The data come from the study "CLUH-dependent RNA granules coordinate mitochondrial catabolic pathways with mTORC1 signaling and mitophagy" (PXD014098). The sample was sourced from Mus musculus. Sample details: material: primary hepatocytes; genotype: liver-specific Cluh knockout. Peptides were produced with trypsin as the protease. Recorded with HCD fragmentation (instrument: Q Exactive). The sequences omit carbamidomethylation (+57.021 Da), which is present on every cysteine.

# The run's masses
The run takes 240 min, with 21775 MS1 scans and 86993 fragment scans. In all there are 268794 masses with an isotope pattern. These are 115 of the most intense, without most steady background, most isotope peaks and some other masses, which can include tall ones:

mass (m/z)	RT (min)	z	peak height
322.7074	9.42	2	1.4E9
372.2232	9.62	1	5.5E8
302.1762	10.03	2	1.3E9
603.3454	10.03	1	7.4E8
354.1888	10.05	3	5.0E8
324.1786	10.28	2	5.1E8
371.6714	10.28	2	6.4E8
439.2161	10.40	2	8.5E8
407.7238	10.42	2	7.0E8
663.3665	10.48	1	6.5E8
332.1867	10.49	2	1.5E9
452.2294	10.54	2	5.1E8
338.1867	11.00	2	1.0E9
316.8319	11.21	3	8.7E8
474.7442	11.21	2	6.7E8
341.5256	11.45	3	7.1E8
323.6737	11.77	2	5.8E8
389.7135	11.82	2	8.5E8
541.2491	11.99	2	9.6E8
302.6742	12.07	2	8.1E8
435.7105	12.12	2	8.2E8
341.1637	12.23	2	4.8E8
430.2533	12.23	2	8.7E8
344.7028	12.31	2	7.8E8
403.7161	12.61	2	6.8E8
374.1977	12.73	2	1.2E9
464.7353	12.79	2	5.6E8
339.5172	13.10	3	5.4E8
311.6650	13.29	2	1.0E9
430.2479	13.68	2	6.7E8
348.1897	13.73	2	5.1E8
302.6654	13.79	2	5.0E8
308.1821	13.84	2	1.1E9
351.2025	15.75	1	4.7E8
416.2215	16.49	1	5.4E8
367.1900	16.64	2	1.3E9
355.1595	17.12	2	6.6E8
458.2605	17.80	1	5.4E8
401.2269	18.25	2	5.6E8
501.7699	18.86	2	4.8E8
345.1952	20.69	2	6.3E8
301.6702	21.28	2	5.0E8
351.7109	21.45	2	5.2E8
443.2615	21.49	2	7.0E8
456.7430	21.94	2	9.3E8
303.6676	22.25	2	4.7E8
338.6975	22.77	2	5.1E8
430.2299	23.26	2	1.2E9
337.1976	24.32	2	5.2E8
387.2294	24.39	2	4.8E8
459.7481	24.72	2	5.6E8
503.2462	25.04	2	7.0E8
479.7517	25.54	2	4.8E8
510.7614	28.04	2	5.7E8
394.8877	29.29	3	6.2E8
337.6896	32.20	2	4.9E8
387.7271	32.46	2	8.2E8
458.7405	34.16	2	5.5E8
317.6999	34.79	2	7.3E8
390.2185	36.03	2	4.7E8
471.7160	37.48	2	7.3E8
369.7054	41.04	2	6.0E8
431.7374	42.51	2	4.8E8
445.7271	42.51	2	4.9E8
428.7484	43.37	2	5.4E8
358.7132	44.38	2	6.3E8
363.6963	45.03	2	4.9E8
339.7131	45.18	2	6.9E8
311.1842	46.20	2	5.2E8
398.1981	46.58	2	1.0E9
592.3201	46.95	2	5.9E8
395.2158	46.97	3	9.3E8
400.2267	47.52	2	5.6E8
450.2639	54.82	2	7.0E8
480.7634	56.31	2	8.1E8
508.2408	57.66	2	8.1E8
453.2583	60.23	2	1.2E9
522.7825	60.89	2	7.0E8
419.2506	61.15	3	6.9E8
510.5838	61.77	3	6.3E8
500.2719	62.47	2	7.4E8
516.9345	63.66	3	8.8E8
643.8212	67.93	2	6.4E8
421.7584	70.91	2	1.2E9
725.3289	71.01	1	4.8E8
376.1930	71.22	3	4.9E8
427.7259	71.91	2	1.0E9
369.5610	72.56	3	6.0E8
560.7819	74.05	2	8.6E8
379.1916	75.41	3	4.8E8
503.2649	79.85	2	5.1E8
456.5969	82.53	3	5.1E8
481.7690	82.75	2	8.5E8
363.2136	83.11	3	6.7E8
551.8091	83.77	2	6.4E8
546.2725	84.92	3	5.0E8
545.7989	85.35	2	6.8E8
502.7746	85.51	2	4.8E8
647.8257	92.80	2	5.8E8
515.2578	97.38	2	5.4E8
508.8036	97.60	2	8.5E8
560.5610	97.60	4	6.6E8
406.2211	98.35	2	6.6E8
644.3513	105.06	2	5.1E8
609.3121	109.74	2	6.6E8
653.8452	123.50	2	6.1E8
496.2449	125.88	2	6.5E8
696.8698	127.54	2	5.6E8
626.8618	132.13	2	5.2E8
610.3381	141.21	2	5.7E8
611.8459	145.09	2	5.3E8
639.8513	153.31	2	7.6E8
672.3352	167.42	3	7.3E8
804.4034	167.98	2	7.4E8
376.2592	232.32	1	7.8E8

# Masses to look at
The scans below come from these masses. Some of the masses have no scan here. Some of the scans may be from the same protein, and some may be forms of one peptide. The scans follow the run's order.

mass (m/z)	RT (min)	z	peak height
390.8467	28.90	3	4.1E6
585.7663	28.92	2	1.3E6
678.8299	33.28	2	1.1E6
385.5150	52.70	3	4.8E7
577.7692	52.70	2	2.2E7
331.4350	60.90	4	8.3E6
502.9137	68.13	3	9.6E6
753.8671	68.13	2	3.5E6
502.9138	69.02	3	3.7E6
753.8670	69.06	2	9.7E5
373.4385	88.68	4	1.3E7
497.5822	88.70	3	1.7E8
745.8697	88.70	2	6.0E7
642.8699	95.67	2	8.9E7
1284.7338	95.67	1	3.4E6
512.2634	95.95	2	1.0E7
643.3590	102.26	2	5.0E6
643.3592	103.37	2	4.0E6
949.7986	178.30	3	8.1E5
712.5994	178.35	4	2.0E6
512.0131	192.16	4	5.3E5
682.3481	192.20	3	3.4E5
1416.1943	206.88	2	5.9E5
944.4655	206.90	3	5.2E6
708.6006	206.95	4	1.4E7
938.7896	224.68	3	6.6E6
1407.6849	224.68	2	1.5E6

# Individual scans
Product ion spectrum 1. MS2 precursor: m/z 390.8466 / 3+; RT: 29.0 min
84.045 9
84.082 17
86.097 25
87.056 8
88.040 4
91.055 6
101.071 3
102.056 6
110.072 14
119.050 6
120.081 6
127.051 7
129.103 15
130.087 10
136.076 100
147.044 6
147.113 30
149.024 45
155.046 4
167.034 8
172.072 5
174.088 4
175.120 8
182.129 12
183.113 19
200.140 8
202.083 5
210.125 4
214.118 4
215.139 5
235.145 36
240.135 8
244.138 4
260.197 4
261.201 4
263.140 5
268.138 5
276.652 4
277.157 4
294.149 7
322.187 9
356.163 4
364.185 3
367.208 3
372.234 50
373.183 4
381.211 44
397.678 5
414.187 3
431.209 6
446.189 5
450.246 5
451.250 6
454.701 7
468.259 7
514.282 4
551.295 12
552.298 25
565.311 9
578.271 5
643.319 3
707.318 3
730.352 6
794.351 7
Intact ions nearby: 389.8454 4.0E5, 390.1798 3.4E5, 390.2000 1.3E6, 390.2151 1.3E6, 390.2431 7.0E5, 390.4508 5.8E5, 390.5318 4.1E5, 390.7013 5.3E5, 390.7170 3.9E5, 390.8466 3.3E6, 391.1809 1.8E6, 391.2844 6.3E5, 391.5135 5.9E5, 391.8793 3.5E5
Candidate: YVNSEFHM[+15.9949]K
Match confidence: 99%
Explained peaks: 84.045 imm. E-H2O | 84.082 imm. K-NH3 | 87.056 imm. N | 102.056 imm. E | 110.072 imm. H | 120.081 imm. F | 129.103 y1-H2O | 130.087 y1-NH3 | 136.076 imm. Y | 147.113 y1 | 235.145 a2 | 263.140 b2 | 294.149 y2 | 367.208 y3-CH4SO | 397.678 y6²⁺ | 431.209 y3 | 446.189 y7-NH3²⁺ | 454.701 y7²⁺ | 578.271 y4 | 643.319 y5-CH4SO | 707.318 y5 | 730.352 y6-CH4SO | 794.351 y6

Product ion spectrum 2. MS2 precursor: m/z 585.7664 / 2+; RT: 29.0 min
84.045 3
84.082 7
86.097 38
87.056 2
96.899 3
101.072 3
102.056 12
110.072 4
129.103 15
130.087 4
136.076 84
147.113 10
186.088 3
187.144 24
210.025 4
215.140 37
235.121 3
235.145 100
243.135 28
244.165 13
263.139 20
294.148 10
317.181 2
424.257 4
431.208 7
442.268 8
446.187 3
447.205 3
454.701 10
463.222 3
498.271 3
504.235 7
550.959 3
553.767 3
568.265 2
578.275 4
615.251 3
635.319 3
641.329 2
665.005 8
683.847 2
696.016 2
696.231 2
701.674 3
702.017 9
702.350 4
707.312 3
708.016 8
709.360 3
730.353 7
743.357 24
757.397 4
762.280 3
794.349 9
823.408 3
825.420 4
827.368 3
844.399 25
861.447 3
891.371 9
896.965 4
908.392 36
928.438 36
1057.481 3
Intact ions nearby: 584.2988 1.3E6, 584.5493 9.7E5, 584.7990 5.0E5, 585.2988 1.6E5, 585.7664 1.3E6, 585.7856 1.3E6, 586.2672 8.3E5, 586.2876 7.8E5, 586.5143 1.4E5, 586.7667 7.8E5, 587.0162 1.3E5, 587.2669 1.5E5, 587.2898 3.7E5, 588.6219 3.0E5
The same neutral mass as scan 1, in a different charge state and at about the same time. Shared peaks include that scan's b2, y1, y2, y3, y4, y5, y6 and y7²⁺.
Candidate: YVNSEFHM[+15.9949]K
Match confidence: 99%
Explained peaks: 84.045 imm. E-H2O | 84.082 imm. K-NH3 | 87.056 imm. N | 102.056 imm. E | 110.072 imm. H | 129.103 y1-H2O | 130.087 y1-NH3 | 136.076 imm. Y | 147.113 y1 | 235.145 a2 | 263.139 b2 | 294.148 y2 | 431.208 y3 | 446.187 y7-NH3²⁺ | 454.701 y7²⁺ | 504.235 y8²⁺ | 553.767 precursor-CH4SO²⁺ | 578.275 y4 | 707.312 y5 | 730.353 y6-CH4SO | 794.349 y6 | 844.399 y7-CH4SO | 891.371 y7-NH3 | 908.392 y7

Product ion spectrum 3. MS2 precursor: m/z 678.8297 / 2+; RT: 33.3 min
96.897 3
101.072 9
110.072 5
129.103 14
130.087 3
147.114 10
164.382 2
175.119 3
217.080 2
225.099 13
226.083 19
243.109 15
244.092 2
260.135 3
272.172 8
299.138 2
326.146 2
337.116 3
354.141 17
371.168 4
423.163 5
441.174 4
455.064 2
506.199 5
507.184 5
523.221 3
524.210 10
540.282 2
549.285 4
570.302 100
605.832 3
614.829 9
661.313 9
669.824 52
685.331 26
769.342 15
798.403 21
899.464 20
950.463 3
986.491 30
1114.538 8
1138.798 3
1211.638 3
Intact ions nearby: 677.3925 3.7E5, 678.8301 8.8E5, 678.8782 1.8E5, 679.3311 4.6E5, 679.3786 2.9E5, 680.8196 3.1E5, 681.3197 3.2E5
Candidate: QNQSTLDPNSPR
Match confidence: 99%
Explained peaks: 101.072 a1 | 175.119 y1 | 225.099 b2-H2O | 226.083 b2-NH3 | 243.109 b2 | 272.172 y2 | 354.141 b3-NH3 | 371.168 b3 | 441.174 b4-NH3 | 570.302 y5 | 669.824 precursor-H2O²⁺ | 685.331 y6 | 769.342 b7-H2O | 798.403 y7 | 899.464 y8 | 986.491 y9 | 1114.538 y10

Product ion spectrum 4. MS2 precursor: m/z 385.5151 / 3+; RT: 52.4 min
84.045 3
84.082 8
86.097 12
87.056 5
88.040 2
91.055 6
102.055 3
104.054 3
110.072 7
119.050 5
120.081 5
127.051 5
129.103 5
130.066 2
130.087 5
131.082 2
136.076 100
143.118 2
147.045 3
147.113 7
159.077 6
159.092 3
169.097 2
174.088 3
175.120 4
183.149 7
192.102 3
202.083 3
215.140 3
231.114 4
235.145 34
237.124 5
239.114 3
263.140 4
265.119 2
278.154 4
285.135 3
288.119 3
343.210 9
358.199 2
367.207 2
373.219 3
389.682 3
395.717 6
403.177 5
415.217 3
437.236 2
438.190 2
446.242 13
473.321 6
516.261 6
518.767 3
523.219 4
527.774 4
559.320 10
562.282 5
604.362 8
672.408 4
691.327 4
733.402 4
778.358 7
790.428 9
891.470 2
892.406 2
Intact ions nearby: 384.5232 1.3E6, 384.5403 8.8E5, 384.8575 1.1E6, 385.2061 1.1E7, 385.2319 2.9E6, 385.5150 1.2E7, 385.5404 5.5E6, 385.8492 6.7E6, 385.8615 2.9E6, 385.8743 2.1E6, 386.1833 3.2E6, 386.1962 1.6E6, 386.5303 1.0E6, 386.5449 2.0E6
Relative to scan 1, this peptide measures about 15.99 Da lighter. Shared peaks include that scan's b2 and y1. Moved by the same mass: that scan's y2 to 278.154, y3 to 415.217, y4 to 562.282, y5 to 691.327, y6 to 778.358.
Candidate: YVNSEFHMK
Match confidence: 99%
Explained peaks: 84.045 imm. E-H2O | 84.082 imm. K-NH3 | 87.056 imm. N | 102.055 imm. E | 104.054 imm. M | 110.072 imm. H | 120.081 imm. F | 129.103 y1-H2O | 130.087 y1-NH3 | 136.076 imm. Y | 147.113 y1 | 174.088 internal NS-CO | 202.083 internal NS | 235.145 a2 | 263.140 b2 | 278.154 y2 | 285.135 internal FH | 389.682 y6²⁺ | 415.217 y3 | 438.190 y7-NH3²⁺ | 562.282 y4 | 691.327 y5 | 778.358 y6 | 892.406 y7

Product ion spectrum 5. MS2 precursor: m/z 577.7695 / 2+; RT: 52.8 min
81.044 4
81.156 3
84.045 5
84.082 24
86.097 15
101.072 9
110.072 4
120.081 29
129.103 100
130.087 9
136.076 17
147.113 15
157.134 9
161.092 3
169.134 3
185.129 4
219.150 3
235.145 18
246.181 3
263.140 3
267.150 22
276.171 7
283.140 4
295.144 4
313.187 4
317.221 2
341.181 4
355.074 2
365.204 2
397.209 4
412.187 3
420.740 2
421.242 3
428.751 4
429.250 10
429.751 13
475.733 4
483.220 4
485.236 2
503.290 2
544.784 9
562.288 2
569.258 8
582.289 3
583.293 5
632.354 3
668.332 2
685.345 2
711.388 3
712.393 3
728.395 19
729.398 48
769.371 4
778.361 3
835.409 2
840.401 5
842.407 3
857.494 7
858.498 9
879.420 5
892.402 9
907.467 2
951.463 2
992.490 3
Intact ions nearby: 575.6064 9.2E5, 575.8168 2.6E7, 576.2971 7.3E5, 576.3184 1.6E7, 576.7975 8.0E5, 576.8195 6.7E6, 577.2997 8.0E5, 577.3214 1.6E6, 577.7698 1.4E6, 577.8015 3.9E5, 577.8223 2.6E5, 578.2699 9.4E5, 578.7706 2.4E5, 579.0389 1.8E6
Same neutral mass as scan 4, in a different charge state and at about the same time. Shared peaks include that scan's b2, y1, y4, y6 and y7.
Candidate: YVNSEFHMK
Match confidence: 98%
Explained peaks: 84.045 imm. E-H2O | 84.082 imm. K-NH3 | 110.072 imm. H | 120.081 imm. F | 129.103 y1-H2O | 130.087 y1-NH3 | 136.076 imm. Y | 147.113 y1 | 235.145 a2 | 263.140 b2 | 562.288 y4 | 569.258 precursor-NH3²⁺ | 778.361 y6 | 892.402 y7

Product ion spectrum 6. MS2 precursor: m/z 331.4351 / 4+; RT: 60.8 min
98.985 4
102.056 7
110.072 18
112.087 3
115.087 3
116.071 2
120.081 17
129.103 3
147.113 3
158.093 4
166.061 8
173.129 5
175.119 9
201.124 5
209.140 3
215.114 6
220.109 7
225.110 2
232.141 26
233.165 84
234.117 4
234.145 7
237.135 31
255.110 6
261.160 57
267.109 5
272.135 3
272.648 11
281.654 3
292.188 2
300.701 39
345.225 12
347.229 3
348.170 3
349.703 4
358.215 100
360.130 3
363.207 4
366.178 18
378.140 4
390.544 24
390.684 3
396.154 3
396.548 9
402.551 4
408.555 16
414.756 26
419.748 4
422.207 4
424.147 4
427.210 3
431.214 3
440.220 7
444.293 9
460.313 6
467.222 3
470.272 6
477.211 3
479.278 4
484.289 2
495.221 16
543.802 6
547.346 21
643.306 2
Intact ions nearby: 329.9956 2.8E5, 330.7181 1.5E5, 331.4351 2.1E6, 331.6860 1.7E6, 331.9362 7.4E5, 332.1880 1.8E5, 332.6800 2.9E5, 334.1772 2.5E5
Candidate: VHEEIDRVIGR
Match confidence: 50%
Alternatives: VHEELDRVIGR (prob. 50%)
Explained peaks, assuming the first: 102.056 imm. E | 110.072 imm. H | 112.087 imm. R-NH3 | 158.093 y1-NH3 | 175.119 y1 | 209.140 a2 | 215.114 y2-NH3 | 232.141 y2 | 237.135 b2 | 267.109 internal HE | 272.135 internal DR | 292.188 y5-NH3²⁺ | 300.701 y5²⁺ | 345.225 y3 | 348.170 b3-H2O | 349.703 y6-NH3²⁺ | 358.215 y6²⁺ | 366.178 b3 | 378.140 internal HEE-H2O | 396.154 internal HEE | 408.555 y10³⁺ | 414.756 y7²⁺ | 431.214 b7-H2O²⁺ | 440.220 b7²⁺ | 444.293 y4 | 467.222 a4 | 470.272 y8-H2O²⁺ | 477.211 b4-H2O | 479.278 y8²⁺ | 484.289 internal IDRV | 495.221 b4 | 543.802 y9²⁺

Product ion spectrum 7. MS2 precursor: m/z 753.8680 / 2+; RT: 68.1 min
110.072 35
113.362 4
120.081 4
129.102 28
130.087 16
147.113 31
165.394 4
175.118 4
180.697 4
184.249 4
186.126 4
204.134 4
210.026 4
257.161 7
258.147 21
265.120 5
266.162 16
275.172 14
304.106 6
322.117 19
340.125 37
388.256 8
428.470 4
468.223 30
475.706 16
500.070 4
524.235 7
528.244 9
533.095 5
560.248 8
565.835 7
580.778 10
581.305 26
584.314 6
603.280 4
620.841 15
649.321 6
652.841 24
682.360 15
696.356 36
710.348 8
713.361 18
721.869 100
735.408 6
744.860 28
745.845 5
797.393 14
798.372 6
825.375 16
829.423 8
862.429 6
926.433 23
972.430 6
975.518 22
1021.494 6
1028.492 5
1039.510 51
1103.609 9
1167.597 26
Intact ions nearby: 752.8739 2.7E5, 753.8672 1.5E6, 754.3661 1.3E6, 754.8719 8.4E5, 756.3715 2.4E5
Candidate: DSHKLEDFM[+15.9949]IQK
Match confidence: 99%
Explained peaks: 110.072 imm. H | 120.081 imm. F | 129.102 y1-H2O | 130.087 y1-NH3 | 147.113 y1 | 257.161 y2-H2O | 258.147 y2-NH3 | 266.162 internal HK | 275.172 y2 | 322.117 b3-H2O | 340.125 b3 | 388.256 y3 | 468.223 b4 | 560.248 b9²⁺ | 581.305 b5 | 584.314 y9²⁺ | 620.841 y10-CH4SO²⁺ | 652.841 y10²⁺ | 682.360 y5 | 696.356 y11²⁺ | 710.348 b6 | 721.869 precursor-CH4SO²⁺ | 744.860 precursor-H2O²⁺ | 797.393 y6 | 825.375 b7 | 862.429 y7-CH4SO | 926.433 y7 | 972.430 b8 | 975.518 y8-CH4SO | 1021.494 y8-H2O | 1039.510 y8 | 1103.609 y9-CH4SO | 1167.597 y9

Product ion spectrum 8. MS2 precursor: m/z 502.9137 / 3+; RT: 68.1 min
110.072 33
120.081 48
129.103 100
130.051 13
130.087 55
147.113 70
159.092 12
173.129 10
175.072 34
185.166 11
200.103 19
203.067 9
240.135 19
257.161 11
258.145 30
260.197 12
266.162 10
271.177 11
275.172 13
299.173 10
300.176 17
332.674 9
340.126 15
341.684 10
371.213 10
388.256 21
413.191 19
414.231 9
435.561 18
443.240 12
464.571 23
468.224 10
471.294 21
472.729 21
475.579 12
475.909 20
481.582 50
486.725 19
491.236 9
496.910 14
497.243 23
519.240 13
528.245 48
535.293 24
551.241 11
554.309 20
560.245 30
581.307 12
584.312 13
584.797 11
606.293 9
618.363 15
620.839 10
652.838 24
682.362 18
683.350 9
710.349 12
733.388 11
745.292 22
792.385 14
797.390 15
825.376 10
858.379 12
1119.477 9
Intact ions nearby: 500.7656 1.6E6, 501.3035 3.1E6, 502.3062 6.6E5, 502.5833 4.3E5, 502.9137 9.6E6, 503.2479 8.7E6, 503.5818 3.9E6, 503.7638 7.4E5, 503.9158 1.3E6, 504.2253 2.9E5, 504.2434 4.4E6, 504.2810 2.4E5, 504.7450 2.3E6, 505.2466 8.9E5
Same neutral mass as scan 7, at another charge and at about the same time. Shared peaks include that scan's b9²⁺, y1, y2, y3, y5, y6, y9²⁺ and y10²⁺.
Candidate: DSHKLEDFM[+15.9949]IQK
Match confidence: 99%
Explained peaks: 110.072 imm. H | 120.081 imm. F | 129.103 y1-H2O | 130.087 y1-NH3 | 147.113 y1 | 175.072 a2 | 203.067 b2 | 257.161 y2-H2O | 258.145 y2-NH3 | 266.162 internal HK | 275.172 y2 | 340.126 b3 | 341.684 y5²⁺ | 388.256 y3 | 413.191 b7²⁺ | 435.561 y10³⁺ | 464.571 y11³⁺ | 468.224 b4 | 471.294 y4-CH4SO | 481.582 precursor-CH4SO³⁺ | 486.725 b8²⁺ | 496.910 precursor-H2O³⁺ | 497.243 precursor-NH3³⁺ | 535.293 y4 | 551.241 b9-H2O²⁺ | 560.245 b9²⁺ | 581.307 b5 | 584.312 y9²⁺ | 618.363 y5-CH4SO | 620.839 y10-CH4SO²⁺ | 652.838 y10²⁺ | 682.362 y5 | 710.349 b6 | 733.388 y6-CH4SO | 797.390 y6 | 825.376 b7 | 1119.477 b9

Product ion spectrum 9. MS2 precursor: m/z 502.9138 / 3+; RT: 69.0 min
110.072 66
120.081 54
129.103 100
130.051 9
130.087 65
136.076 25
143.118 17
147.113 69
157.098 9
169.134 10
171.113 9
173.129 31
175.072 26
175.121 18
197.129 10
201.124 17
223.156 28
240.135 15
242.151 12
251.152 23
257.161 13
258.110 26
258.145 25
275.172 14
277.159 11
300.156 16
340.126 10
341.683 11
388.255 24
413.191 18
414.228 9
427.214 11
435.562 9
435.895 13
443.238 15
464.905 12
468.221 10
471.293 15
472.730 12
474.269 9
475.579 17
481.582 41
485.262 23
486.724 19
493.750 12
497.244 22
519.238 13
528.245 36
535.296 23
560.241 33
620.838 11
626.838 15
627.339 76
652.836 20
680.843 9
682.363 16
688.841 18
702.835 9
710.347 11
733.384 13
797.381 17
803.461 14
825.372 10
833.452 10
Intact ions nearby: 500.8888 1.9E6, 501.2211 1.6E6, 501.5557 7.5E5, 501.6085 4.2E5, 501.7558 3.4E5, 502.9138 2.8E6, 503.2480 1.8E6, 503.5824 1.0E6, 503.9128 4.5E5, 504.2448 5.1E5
Same precursor as scan 8. The peaks in common include that scan's y2, y3, y4, y5, y5²⁺, y6, y10²⁺ and y10³⁺.
Candidate: DSHKLEDFM[+15.9949]IQK
Match confidence: 99%
Explained peaks: 110.072 imm. H | 120.081 imm. F | 129.103 y1-H2O | 130.087 y1-NH3 | 147.113 y1 | 175.072 a2 | 242.151 internal IQ | 257.161 y2-H2O | 258.145 y2-NH3 | 275.172 y2 | 340.126 b3 | 341.683 y5²⁺ | 388.255 y3 | 413.191 b7²⁺ | 435.562 y10³⁺ | 435.895 y10³⁺ M+1 | 468.221 b4 | 471.293 y4-CH4SO | 481.582 precursor-CH4SO³⁺ | 486.724 b8²⁺ | 497.244 precursor-NH3³⁺ | 535.296 y4 | 560.241 b9²⁺ | 620.838 y10-CH4SO²⁺ | 652.836 y10²⁺ | 682.363 y5 | 710.347 b6 | 733.384 y6-CH4SO | 797.381 y6 | 825.372 b7

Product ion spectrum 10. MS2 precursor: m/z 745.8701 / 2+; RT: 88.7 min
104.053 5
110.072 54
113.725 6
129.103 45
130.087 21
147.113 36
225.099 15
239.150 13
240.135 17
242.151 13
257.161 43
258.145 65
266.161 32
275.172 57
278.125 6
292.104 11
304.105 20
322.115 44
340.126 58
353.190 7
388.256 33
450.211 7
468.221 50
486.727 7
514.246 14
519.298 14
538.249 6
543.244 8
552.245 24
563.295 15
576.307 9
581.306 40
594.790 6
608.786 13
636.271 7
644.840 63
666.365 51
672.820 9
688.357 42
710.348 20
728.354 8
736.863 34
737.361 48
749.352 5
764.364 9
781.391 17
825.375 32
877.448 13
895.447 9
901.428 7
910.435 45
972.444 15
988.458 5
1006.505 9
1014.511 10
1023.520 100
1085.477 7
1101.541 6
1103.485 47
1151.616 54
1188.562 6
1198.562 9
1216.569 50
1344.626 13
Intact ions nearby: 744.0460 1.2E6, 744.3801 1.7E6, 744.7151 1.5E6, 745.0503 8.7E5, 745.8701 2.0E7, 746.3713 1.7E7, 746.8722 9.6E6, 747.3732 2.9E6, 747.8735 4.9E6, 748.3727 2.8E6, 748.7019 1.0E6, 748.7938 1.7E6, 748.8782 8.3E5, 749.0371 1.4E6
Relative to scan 8, the neutral mass is about 15.99 Da lighter. The peaks in common include that scan's b4, b5, b6, b7, b8²⁺, y1, y2 and y3. Moved by the same mass, divided by the ion's charge: that scan's b9 to 1103.485, b9²⁺ to 552.245, y4 to 519.298, y5 to 666.365, y6 to 781.391.
Candidate: DSHKLEDFMIQK
Match confidence: 99%
Explained peaks: 104.053 imm. M | 110.072 imm. H | 129.103 y1-H2O | 130.087 y1-NH3 | 147.113 y1 | 225.099 internal SH | 242.151 internal IQ | 257.161 y2-H2O | 258.145 y2-NH3 | 266.161 internal HK | 275.172 y2 | 322.115 b3-H2O | 340.126 b3 | 388.256 y3 | 450.211 b4-H2O | 468.221 b4 | 486.727 b8²⁺ | 519.298 y4 | 543.244 b9-H2O²⁺ | 552.245 b9²⁺ | 563.295 b5-H2O | 576.307 y9²⁺ | 581.306 b5 | 608.786 b10²⁺ | 644.840 y10²⁺ | 666.365 y5 | 672.820 b11²⁺ | 688.357 y11²⁺ | 710.348 b6 | 736.863 precursor-H2O²⁺ | 737.361 precursor-NH3²⁺ | 764.364 y6-NH3 | 781.391 y6 | 825.375 b7 | 910.435 y7 | 972.444 b8 | 1023.520 y8 | 1085.477 b9-H2O | 1103.485 b9 | 1151.616 y9 | 1198.562 b10-H2O | 1216.569 b10 | 1344.626 b11

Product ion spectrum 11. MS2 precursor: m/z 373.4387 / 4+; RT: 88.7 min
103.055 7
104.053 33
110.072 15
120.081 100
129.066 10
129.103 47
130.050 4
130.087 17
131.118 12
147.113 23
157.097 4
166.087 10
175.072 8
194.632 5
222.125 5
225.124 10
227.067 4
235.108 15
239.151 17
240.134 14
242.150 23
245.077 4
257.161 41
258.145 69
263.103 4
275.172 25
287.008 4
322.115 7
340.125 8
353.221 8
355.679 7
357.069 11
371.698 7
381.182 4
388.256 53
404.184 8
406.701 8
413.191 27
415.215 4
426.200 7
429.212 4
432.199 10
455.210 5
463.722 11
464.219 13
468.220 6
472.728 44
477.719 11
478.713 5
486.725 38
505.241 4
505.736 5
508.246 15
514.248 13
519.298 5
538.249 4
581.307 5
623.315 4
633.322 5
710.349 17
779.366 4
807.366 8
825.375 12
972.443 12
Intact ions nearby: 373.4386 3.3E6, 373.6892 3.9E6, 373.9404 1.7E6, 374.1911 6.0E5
Same neutral mass as scan 10, in a different charge state and at about the same time. The peaks in common include scan 10's b6, b7, b8, b8²⁺, y1, y2, y3 and y4.
Candidate: DSHKLEDFMIQK
Match confidence: 99%
Explained peaks: 104.053 imm. M | 110.072 imm. H | 120.081 imm. F | 129.103 y1-H2O | 130.087 y1-NH3 | 147.113 y1 | 175.072 a2 | 194.632 y3²⁺ | 227.067 internal ED-H2O | 235.108 internal DF-CO | 242.150 internal IQ | 245.077 internal ED | 257.161 y2-H2O | 258.145 y2-NH3 | 263.103 internal DF | 275.172 y2 | 322.115 b3-H2O | 340.125 b3 | 355.679 b6²⁺ | 388.256 y3 | 404.184 b7-H2O²⁺ | 413.191 b7²⁺ | 468.220 b4 | 477.719 b8-H2O²⁺ | 486.725 b8²⁺ | 519.298 y4 | 581.307 b5 | 710.349 b6 | 807.366 b7-H2O | 825.375 b7 | 972.443 b8

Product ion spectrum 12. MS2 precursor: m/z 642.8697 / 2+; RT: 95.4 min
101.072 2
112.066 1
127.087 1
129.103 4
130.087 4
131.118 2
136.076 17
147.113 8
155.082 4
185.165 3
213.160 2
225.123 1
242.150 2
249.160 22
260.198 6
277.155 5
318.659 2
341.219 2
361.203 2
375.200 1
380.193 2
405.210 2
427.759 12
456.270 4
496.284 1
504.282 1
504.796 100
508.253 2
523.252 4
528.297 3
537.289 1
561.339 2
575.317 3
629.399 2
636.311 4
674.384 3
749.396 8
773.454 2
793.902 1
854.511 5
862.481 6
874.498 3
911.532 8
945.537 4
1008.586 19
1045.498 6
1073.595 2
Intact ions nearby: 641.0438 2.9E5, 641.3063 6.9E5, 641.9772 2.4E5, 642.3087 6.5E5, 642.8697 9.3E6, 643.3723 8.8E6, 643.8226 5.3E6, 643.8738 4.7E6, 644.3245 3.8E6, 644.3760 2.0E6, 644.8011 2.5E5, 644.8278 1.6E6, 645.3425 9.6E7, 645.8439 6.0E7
Candidate: YLPGPQQQIIK
Match confidence: 99%
Explained peaks: 101.072 imm. Q | 127.087 internal PG-CO | 129.103 y1-H2O | 130.087 y1-NH3 | 136.076 imm. Y | 147.113 y1 | 155.082 internal PG | 242.150 internal QI | 249.160 a2 | 260.198 y2 | 277.155 b2 | 380.193 internal PGPQ | 427.759 y7²⁺ | 456.270 y8²⁺ | 496.284 y9-NH3²⁺ | 504.796 y9²⁺ | 508.253 internal PGPQQ | 561.339 y10²⁺ | 629.399 y5 | 636.311 internal PGPQQQ | 854.511 y7 | 911.532 y8 | 1008.586 y9
Likely co-fragmented peptide: VLQATVVAVGSGGK, 2+, precursor 643.38. Ions: 213.160 b2 | 341.219 b3 | 405.210 y5 | 504.282 y6 | 575.317 y7 | 674.384 y8 | 773.454 y9 | 874.498 y10 | 945.537 y11 | 1073.595 y12

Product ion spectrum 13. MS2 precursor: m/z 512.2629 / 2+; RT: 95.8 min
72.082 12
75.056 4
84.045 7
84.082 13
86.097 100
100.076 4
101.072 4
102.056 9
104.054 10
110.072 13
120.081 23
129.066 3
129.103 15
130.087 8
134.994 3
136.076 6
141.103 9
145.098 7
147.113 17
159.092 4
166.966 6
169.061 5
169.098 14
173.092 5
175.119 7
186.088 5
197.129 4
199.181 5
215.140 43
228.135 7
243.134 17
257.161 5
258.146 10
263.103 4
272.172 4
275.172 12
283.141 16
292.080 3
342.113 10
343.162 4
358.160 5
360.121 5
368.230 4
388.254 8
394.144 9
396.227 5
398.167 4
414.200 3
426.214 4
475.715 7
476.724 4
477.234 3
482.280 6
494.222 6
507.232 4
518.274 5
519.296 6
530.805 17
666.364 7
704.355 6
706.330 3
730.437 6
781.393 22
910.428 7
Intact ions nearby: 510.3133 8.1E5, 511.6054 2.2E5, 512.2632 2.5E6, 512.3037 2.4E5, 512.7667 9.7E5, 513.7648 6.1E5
Relative to scan 10, this peptide measures about 467.21 Da lighter. Recurring here: scan 10's y1, y2, y3, y4, y5, y6 and y7. Moved by the same mass: scan 10's b6 to 243.134 (b2 here), b7 to 358.160 (b3 here).
Candidate: LEDFMIQK
Match confidence: 99%
Explained peaks: 84.045 imm. E-H2O | 84.082 imm. K-NH3 | 86.097 imm. L/I | 101.072 imm. Q | 102.056 imm. E | 104.054 imm. M | 120.081 imm. F | 129.103 y1-H2O | 130.087 y1-NH3 | 147.113 y1 | 215.140 a2 | 243.134 b2 | 257.161 y2-H2O | 258.146 y2-NH3 | 263.103 internal DF | 275.172 y2 | 358.160 b3 | 388.254 y3 | 394.144 internal DFM | 519.296 y4 | 666.364 y5 | 781.393 y6 | 910.428 y7

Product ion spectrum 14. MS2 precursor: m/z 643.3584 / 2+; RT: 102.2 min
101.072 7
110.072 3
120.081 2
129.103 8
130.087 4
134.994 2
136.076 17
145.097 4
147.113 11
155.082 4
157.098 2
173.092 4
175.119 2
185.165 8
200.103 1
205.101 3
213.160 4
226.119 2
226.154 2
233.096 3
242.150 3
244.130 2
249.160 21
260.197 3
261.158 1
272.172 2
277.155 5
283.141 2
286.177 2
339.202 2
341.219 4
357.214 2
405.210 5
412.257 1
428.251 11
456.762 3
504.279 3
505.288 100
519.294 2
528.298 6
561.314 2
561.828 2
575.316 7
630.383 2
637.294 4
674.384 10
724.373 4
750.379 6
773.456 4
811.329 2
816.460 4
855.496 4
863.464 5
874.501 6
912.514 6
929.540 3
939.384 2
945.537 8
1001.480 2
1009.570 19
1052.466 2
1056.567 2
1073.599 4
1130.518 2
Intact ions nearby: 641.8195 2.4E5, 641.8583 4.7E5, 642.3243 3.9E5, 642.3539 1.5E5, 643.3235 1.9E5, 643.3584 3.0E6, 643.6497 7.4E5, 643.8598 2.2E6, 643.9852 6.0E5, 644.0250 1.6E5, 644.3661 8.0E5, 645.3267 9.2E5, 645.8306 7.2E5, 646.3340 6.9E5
Candidate: YLPGPQQ[+0.9840]QIIK
Match confidence: 45%
Alternatives: YLPGPQQQ[+0.9840]IIK (prob. 40%); something unlisted (prob. 15%)
Explained peaks, assuming the first: 101.072 imm. Q | 129.103 y1-H2O | 130.087 y1-NH3 | 136.076 imm. Y | 147.113 y1 | 155.082 internal PG | 226.119 internal PQ | 242.150 internal QI | 249.160 a2 | 260.197 y2 | 277.155 b2 | 283.141 internal GPQ | 428.251 y7²⁺ | 456.762 y8²⁺ | 505.288 y9²⁺ | 561.828 y10²⁺ | 630.383 y5 | 637.294 internal PGPQQ[+0.9840]Q | 855.496 y7 | 912.514 y8 | 1009.570 y9

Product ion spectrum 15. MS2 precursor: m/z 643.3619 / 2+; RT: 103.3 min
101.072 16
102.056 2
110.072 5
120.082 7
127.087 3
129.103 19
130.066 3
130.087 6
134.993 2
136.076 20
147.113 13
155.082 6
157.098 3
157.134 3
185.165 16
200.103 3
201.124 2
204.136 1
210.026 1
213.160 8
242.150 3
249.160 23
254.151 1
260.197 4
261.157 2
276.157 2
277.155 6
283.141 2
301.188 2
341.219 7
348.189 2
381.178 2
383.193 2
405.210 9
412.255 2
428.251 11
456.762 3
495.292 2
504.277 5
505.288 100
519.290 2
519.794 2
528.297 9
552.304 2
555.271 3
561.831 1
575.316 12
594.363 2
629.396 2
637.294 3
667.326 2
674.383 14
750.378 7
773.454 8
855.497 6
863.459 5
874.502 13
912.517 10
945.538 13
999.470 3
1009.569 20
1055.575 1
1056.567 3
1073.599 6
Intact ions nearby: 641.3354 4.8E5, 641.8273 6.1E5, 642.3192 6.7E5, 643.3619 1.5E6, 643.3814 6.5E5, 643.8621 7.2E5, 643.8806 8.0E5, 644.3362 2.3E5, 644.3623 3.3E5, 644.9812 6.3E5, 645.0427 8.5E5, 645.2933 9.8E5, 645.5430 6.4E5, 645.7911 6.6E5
Relative to scan 12, the neutral mass is about 0.98 Da heavier. The peaks in common include that scan's b2, y1, y2 and y5. Shifted by that mass, divided by the ion's charge: that scan's y7 to 855.497, y7²⁺ to 428.251, y8 to 912.517, y8²⁺ to 456.762, y9 to 1009.569.
Candidate: YLPGPQ[+0.9840]QQIIK
Match confidence: 80%
Alternatives: YLPGPQQQ[+0.9840]IIK (prob. 10%); YLPGPQQ[+0.9840]QIIK (prob. 10%)
Explained peaks, assuming the first: 101.072 imm. Q | 127.087 internal PG-CO | 129.103 y1-H2O | 130.087 y1-NH3 | 136.076 imm. Y | 147.113 y1 | 155.082 internal PG | 242.150 internal QI | 249.160 a2 | 260.197 y2 | 277.155 b2 | 381.178 internal PGPQ[+0.9840] | 428.251 y7²⁺ | 456.762 y8²⁺ | 505.288 y9²⁺ | 561.831 y10²⁺ | 629.396 y5 | 637.294 internal PGPQ[+0.9840]QQ | 855.497 y7 | 912.517 y8 | 1009.569 y9

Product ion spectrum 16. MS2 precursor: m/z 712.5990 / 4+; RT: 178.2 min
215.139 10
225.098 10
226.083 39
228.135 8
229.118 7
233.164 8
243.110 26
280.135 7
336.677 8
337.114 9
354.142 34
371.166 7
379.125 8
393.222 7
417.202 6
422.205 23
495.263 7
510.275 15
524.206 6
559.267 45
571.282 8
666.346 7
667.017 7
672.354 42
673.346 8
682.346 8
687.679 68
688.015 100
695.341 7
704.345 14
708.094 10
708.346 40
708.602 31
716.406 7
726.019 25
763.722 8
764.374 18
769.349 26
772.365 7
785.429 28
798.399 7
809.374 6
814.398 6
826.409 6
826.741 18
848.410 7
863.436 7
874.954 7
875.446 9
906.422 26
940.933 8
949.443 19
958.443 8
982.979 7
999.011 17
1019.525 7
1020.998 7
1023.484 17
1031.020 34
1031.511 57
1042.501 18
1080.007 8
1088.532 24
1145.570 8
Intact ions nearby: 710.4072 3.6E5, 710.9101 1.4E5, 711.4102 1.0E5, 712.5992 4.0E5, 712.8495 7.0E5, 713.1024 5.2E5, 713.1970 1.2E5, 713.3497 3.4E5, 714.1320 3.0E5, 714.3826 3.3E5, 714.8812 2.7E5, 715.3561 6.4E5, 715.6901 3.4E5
Candidate: QNQSTLDPNSPRDFIDSFLIHM[+15.9949]QK
Match confidence: 90%
Explained peaks: 215.139 internal TL | 225.098 b2-H2O | 226.083 b2-NH3 | 229.118 internal LD | 243.110 b2 | 280.135 y4²⁺ | 336.677 y5²⁺ | 354.142 b3-NH3 | 371.166 b3 | 393.222 y6²⁺ | 422.205 y3 | 510.275 y8²⁺ | 559.267 y4 | 672.354 y5 | 687.679 y17³⁺ | 688.015 y17³⁺ M+1 | 708.094 precursor-H2O⁴⁺ | 708.346 precursor-NH3⁴⁺ | 708.602 precursor-NH3⁴⁺ M+1 | 726.019 y18³⁺ | 763.722 y19³⁺ | 769.349 b7-H2O | 785.429 y6 | 826.409 y21³⁺ | 826.741 y21³⁺ M+1 | 848.410 b15-H2O²⁺ | 906.422 b16-NH3²⁺ | 949.443 b17-H2O²⁺ | 958.443 b17²⁺ | 999.011 y17-CH4SO²⁺ | 1019.525 y8 | 1031.020 y17²⁺ | 1080.007 b19-NH3²⁺ | 1088.532 b19²⁺

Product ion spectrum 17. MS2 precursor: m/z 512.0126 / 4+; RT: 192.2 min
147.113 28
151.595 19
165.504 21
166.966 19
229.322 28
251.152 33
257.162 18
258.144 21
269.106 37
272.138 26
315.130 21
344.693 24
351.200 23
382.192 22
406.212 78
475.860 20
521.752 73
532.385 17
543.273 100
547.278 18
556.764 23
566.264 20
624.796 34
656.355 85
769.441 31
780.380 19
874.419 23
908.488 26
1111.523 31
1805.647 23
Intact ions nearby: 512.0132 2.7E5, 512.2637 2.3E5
Candidate: PNSPRDFIDSFLIHMQK
Match confidence: 90%
Explained peaks: 147.113 y1 | 251.152 internal IH | 257.162 y2-H2O | 258.144 y2-NH3 | 269.106 internal HM | 272.138 y4²⁺ | 382.192 internal IHM | 406.212 y3 | 521.752 b9²⁺ | 543.273 y4 | 547.278 b14³⁺ | 656.355 y5 | 769.441 y6 | 1111.523 b10-H2O

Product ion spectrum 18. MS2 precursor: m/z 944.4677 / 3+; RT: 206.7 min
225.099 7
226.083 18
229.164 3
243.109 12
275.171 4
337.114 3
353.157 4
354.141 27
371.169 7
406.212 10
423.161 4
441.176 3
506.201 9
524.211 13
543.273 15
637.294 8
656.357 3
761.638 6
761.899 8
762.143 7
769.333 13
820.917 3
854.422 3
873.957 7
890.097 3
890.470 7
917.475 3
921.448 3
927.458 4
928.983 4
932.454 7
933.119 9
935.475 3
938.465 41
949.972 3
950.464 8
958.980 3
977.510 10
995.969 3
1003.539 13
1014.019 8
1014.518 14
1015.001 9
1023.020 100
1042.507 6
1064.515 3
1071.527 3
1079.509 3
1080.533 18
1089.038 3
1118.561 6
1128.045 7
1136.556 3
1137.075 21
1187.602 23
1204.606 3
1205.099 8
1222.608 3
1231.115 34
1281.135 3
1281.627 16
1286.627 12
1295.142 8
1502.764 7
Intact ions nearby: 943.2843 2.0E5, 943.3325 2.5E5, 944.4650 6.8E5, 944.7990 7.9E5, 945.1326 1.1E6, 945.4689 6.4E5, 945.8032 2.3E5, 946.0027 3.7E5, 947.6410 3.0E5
Compared with scan 16, this peptide measures about 15.99 Da lighter. The peaks in common include scan 16's b2 and b3. Moved by the same mass, divided by the ion's charge: scan 16's y3 to 406.212, y4 to 543.273, y5 to 656.357, y8 to 1003.539, y17²⁺ to 1023.020.
Candidate: QNQSTLDPNSPRDFIDSFLIHMQK
Match confidence: 99%
Explained peaks: 225.099 b2-H2O | 226.083 b2-NH3 | 243.109 b2 | 275.171 y2 | 353.157 b3-H2O | 354.141 b3-NH3 | 371.169 b3 | 406.212 y3 | 441.176 b4-NH3 | 543.273 y4 | 656.357 y5 | 873.957 y14²⁺ | 917.475 y15²⁺ | 938.465 precursor-H2O³⁺ | 1003.539 y8 | 1014.019 y17-H2O²⁺ | 1014.518 y17-H2O²⁺ M+1 | 1023.020 y17²⁺ | 1071.527 y18-H2O²⁺ | 1079.509 b19-H2O²⁺ | 1080.533 y18²⁺ | 1118.561 y9 | 1136.556 b20-NH3²⁺ | 1137.075 y19²⁺ | 1187.602 y20²⁺ | 1222.608 y21-NH3²⁺ | 1231.115 y21²⁺ | 1286.627 y22-NH3²⁺ | 1295.142 y22²⁺

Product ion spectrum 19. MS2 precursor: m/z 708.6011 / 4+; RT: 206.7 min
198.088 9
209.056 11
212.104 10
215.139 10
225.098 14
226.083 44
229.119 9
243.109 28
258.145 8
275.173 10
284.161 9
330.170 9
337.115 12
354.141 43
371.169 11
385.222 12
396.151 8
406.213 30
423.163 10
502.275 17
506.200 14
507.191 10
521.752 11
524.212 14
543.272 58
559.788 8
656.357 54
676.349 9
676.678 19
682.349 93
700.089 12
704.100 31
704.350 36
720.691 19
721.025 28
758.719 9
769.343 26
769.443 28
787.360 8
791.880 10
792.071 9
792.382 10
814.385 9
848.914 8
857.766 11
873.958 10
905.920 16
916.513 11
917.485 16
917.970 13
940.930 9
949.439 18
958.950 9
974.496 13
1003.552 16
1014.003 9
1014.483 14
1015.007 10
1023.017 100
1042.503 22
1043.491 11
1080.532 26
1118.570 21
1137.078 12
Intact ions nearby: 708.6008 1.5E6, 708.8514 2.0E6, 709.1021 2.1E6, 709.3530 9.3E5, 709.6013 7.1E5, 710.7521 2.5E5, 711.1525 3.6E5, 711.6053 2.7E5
The same neutral mass as scan 18, at another charge and at about the same time. The peaks in common include that scan's y4, y5, y8, y9, y14²⁺, y17²⁺, y18²⁺ and y19²⁺.
Candidate: QNQSTLDPNSPRDFIDSFLIHMQK
Match confidence: 99%
Explained peaks: 212.104 internal PN | 215.139 internal TL | 225.098 b2-H2O | 226.083 b2-NH3 | 229.119 internal LD | 243.109 b2 | 258.145 y2-NH3 | 275.173 y2 | 330.170 internal TLD | 354.141 b3-NH3 | 371.169 b3 | 385.222 y6²⁺ | 406.213 y3 | 502.275 y8²⁺ | 543.272 y4 | 559.788 y9²⁺ | 656.357 y5 | 682.349 y17³⁺ | 704.100 precursor-H2O⁴⁺ | 704.350 precursor-NH3⁴⁺ | 720.691 y18³⁺ | 721.025 y18³⁺ M+1 | 769.343 b7-H2O | 769.443 y6 | 787.360 b7 | 792.071 y20³⁺ | 873.958 y14²⁺ | 905.920 b16-H2O²⁺ | 916.513 y7 | 949.439 b17-H2O²⁺ | 974.496 y16²⁺ | 1003.552 y8 | 1023.017 y17²⁺ | 1080.532 y18²⁺ | 1118.570 y9 | 1137.078 y19²⁺

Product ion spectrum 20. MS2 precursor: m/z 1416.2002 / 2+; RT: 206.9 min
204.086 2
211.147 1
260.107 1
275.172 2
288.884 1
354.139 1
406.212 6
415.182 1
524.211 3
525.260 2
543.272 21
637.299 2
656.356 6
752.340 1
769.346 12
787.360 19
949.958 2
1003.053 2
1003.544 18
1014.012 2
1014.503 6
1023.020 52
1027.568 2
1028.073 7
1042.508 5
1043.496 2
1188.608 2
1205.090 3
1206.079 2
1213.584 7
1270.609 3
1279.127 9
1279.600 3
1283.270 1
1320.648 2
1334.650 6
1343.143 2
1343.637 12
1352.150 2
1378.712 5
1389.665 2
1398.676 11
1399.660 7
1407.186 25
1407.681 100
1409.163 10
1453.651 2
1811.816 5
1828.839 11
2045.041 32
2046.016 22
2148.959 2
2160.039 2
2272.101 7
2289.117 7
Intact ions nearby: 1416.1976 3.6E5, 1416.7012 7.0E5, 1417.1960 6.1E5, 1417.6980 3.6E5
The same neutral mass as scan 18, at another charge and at about the same time. Recurring here: that scan's y2, y3, y4, y5, y8 and y17²⁺.
Candidate: QNQSTLDPNSPRDFIDSFLIHMQK
Match confidence: 90%
Explained peaks: 260.107 internal MQ | 275.172 y2 | 354.139 b3-NH3 | 406.212 y3 | 525.260 y4-H2O | 543.272 y4 | 656.356 y5 | 769.346 b7-H2O | 787.360 b7 | 1003.544 y8 | 1014.012 y17-H2O²⁺ | 1014.503 y17-NH3²⁺ | 1023.020 y17²⁺ | 1205.090 b21-NH3²⁺ | 1213.584 b21²⁺ | 1270.609 b22-NH3²⁺ | 1279.127 b22²⁺ | 1320.648 b12-H2O | 1334.650 b23-NH3²⁺ | 1343.143 b23²⁺ | 1343.637 y23-NH3²⁺ | 1352.150 y23²⁺ | 1378.712 y11 | 1407.186 precursor-H2O²⁺ | 1407.681 precursor-NH3²⁺ | 1453.651 b13 | 1811.816 b16-NH3 | 1828.839 b16 | 2045.041 y17 | 2160.039 y18 | 2272.101 b20-NH3 | 2289.117 b20

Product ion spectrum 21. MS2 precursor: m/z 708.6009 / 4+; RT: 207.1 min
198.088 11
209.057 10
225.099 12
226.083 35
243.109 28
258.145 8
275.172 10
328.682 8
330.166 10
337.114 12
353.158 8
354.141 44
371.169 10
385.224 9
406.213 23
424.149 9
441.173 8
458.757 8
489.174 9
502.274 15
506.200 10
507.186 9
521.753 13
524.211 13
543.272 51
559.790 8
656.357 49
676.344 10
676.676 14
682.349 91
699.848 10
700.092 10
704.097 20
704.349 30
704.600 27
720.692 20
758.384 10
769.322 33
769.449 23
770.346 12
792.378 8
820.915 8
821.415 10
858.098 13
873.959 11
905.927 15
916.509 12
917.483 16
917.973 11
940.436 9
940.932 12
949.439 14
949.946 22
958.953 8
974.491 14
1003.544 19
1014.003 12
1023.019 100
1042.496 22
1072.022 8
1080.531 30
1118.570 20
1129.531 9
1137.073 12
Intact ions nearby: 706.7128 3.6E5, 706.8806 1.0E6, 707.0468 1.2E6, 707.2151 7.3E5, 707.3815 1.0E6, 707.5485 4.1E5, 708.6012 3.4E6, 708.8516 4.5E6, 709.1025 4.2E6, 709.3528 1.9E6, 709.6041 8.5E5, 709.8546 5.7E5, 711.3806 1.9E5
Same precursor as scan 19 and at about the same time. Recurring here: that scan's y9²⁺, y14²⁺, y16²⁺, y17²⁺, y17³⁺, y18²⁺, y18³⁺ and y19²⁺.
Candidate: QNQSTLDPNSPRDFIDSFLIHMQK
Match confidence: 99%
Explained peaks: 225.099 b2-H2O | 226.083 b2-NH3 | 243.109 b2 | 258.145 y2-NH3 | 275.172 y2 | 328.682 y5²⁺ | 330.166 internal TLD | 353.158 b3-H2O | 354.141 b3-NH3 | 371.169 b3 | 385.224 y6²⁺ | 406.213 y3 | 441.173 b4-NH3 | 458.757 y7²⁺ | 502.274 y8²⁺ | 543.272 y4 | 559.790 y9²⁺ | 656.357 y5 | 682.349 y17³⁺ | 704.097 precursor-H2O⁴⁺ | 704.349 precursor-NH3⁴⁺ | 704.600 precursor-NH3⁴⁺ M+1 | 720.692 y18³⁺ | 758.384 y19³⁺ | 873.959 y14²⁺ | 905.927 b16-H2O²⁺ | 916.509 y7 | 949.439 b17-H2O²⁺ | 949.946 b17-H2O²⁺ M+1 | 974.491 y16²⁺ | 1003.544 y8 | 1023.019 y17²⁺ | 1072.022 y18-NH3²⁺ | 1080.531 y18²⁺ | 1118.570 y9 | 1137.073 y19²⁺

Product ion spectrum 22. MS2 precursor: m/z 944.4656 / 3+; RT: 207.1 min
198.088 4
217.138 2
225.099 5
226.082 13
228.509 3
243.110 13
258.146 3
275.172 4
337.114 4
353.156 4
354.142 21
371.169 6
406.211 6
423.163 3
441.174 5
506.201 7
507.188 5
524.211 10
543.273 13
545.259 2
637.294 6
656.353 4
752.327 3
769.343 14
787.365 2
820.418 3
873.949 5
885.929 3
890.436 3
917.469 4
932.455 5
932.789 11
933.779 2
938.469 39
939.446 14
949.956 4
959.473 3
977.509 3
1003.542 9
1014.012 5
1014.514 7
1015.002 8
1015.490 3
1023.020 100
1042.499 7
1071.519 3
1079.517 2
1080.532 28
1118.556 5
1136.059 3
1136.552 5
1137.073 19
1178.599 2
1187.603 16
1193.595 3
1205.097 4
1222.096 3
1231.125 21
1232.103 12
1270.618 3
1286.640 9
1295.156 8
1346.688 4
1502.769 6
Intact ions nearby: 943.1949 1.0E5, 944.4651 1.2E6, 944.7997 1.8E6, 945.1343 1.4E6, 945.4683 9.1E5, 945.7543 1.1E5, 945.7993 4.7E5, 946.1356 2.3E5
Same neutral mass as scan 19, at another charge and at about the same time. Recurring here: that scan's y4, y5, y8, y9, y14²⁺, y17²⁺, y18²⁺ and y19²⁺.
Candidate: QNQSTLDPNSPRDFIDSFLIHMQK
Match confidence: 99%
Explained peaks: 225.099 b2-H2O | 226.082 b2-NH3 | 243.110 b2 | 258.146 y2-NH3 | 275.172 y2 | 353.156 b3-H2O | 354.142 b3-NH3 | 371.169 b3 | 406.211 y3 | 441.174 b4-NH3 | 543.273 y4 | 656.353 y5 | 769.343 b7-H2O | 787.365 b7 | 873.949 y14²⁺ | 917.469 y15²⁺ | 938.469 precursor-H2O³⁺ | 1003.542 y8 | 1014.012 y17-H2O²⁺ | 1014.514 y17-NH3²⁺ | 1023.020 y17²⁺ | 1071.519 y18-H2O²⁺ | 1079.517 b19-H2O²⁺ | 1080.532 y18²⁺ | 1118.556 y9 | 1136.059 b20-H2O²⁺ | 1136.552 b20-NH3²⁺ | 1137.073 y19²⁺ | 1178.599 y20-H2O²⁺ | 1187.603 y20²⁺ | 1205.097 b21-NH3²⁺ | 1222.096 y21-H2O²⁺ | 1231.125 y21²⁺ | 1270.618 b22-NH3²⁺ | 1286.640 y22-NH3²⁺ | 1295.156 y22²⁺

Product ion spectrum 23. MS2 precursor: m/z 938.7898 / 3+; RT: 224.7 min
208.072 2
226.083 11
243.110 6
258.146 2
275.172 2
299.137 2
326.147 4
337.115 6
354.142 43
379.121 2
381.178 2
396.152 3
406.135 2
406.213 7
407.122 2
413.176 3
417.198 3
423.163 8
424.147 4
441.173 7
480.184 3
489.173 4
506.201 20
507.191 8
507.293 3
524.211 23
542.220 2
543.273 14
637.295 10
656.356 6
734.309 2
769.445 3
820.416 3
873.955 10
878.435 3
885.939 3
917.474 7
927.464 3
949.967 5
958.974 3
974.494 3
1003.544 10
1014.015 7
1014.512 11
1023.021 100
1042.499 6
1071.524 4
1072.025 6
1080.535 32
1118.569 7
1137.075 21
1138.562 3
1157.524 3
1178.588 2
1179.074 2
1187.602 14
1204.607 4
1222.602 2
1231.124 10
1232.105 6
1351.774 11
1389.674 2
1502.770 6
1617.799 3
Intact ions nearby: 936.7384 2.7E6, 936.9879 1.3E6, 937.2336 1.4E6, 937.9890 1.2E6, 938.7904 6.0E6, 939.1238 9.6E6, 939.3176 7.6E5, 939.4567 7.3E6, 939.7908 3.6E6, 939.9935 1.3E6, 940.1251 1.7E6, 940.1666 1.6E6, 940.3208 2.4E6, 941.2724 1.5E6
Relative to scan 21, this peptide measures about 17.03 Da lighter. Shared peaks include that scan's y5, y8, y9, y14²⁺, y16²⁺, y17²⁺, y18²⁺ and y19²⁺. Moved by the same mass: that scan's b2 to 226.083, b3 to 354.142.
Candidate: [-17.0265]-QNQSTLDPNSPRDFIDSFLIHMQK
Match confidence: 99%
Explained peaks: 208.072 b2-H2O | 226.083 b2 | 243.110 internal NQ | 258.146 y2-NH3 | 275.172 y2 | 299.137 internal PNS | 326.147 a3 | 337.115 b3-NH3 | 354.142 b3 | 406.213 y3 | 413.176 a4 | 417.198 internal STLD | 423.163 b4-H2O | 424.147 b4-NH3 | 441.173 b4 | 524.211 b5-H2O | 542.220 b5 | 543.273 y4 | 637.295 b6-H2O | 656.356 y5 | 769.445 y6 | 873.955 y14²⁺ | 917.474 y15²⁺ | 974.494 y16²⁺ | 1003.544 y8 | 1014.015 y17-H2O²⁺ | 1014.512 y17-NH3²⁺ | 1023.021 y17²⁺ | 1071.524 y18-H2O²⁺ | 1072.025 y18-NH3²⁺ | 1080.535 y18²⁺ | 1118.569 y9 | 1137.075 y19²⁺ | 1178.588 y20-H2O²⁺ | 1187.602 y20²⁺ | 1222.602 y21-NH3²⁺ | 1231.124 y21²⁺

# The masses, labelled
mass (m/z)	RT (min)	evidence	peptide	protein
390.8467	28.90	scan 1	YVNSEFHM[+15.9949]K	Cyp2a12
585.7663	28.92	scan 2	YVNSEFHM[+15.9949]K	Cyp2a12
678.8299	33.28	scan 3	QNQSTLDPNSPR	Cyp2a12
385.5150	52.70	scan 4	YVNSEFHMK	Cyp2a12
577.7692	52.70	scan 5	YVNSEFHMK	Cyp2a12
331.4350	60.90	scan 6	VHEEIDRVIGR (I or L uncertain)	Cyp2a12 (or a close relative)
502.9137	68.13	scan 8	DSHKLEDFM[+15.9949]IQK	Cyp2a12
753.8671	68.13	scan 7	DSHKLEDFM[+15.9949]IQK	Cyp2a12
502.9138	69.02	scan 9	DSHKLEDFM[+15.9949]IQK	Cyp2a12
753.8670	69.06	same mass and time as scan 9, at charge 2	DSHKLEDFM[+15.9949]IQK	Cyp2a12
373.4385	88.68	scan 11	DSHKLEDFMIQK	Cyp2a12
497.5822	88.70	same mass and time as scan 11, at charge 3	DSHKLEDFMIQK	Cyp2a12
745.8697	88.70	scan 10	DSHKLEDFMIQK	Cyp2a12
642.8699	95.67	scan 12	YLPGPQQQIIK	Cyp2a12
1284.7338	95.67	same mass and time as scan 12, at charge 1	YLPGPQQQIIK	Cyp2a12
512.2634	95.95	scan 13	LEDFMIQK	Cyp2a12
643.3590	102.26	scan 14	YLPGPQQ[+0.9840]QIIK (site uncertain)	Cyp2a12
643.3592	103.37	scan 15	YLPGPQ[+0.9840]QQIIK (site uncertain)	Cyp2a12
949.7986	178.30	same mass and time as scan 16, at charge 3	QNQSTLDPNSPRDFIDSFLIHM[+15.9949]QK	Cyp2a12
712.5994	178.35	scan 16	QNQSTLDPNSPRDFIDSFLIHM[+15.9949]QK	Cyp2a12
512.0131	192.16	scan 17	PNSPRDFIDSFLIHMQK	Cyp2a12
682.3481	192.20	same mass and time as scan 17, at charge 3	PNSPRDFIDSFLIHMQK	Cyp2a12
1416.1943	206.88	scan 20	QNQSTLDPNSPRDFIDSFLIHMQK	Cyp2a12
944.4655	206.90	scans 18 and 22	QNQSTLDPNSPRDFIDSFLIHMQK	Cyp2a12
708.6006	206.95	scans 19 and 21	QNQSTLDPNSPRDFIDSFLIHMQK	Cyp2a12
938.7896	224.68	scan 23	[-17.0265]-QNQSTLDPNSPRDFIDSFLIHMQK	Cyp2a12
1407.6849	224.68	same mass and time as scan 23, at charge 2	[-17.0265]-QNQSTLDPNSPRDFIDSFLIHMQK	Cyp2a12

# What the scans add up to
- Scans 1, 2, 3, 4, 5, 6, 7, 8, 9, 10, 11, 12, 13, 14, 15, 16, 17, 18, 19, 20, 21, 22 and 23: 8 peptides of Cytochrome P450 2A12 (Cyp2a12, P56593). These scans cover residues 228-250, 253-276, 279-287 and 325-335 of its 492 residues. 1 of the peptides could also come from a close relative.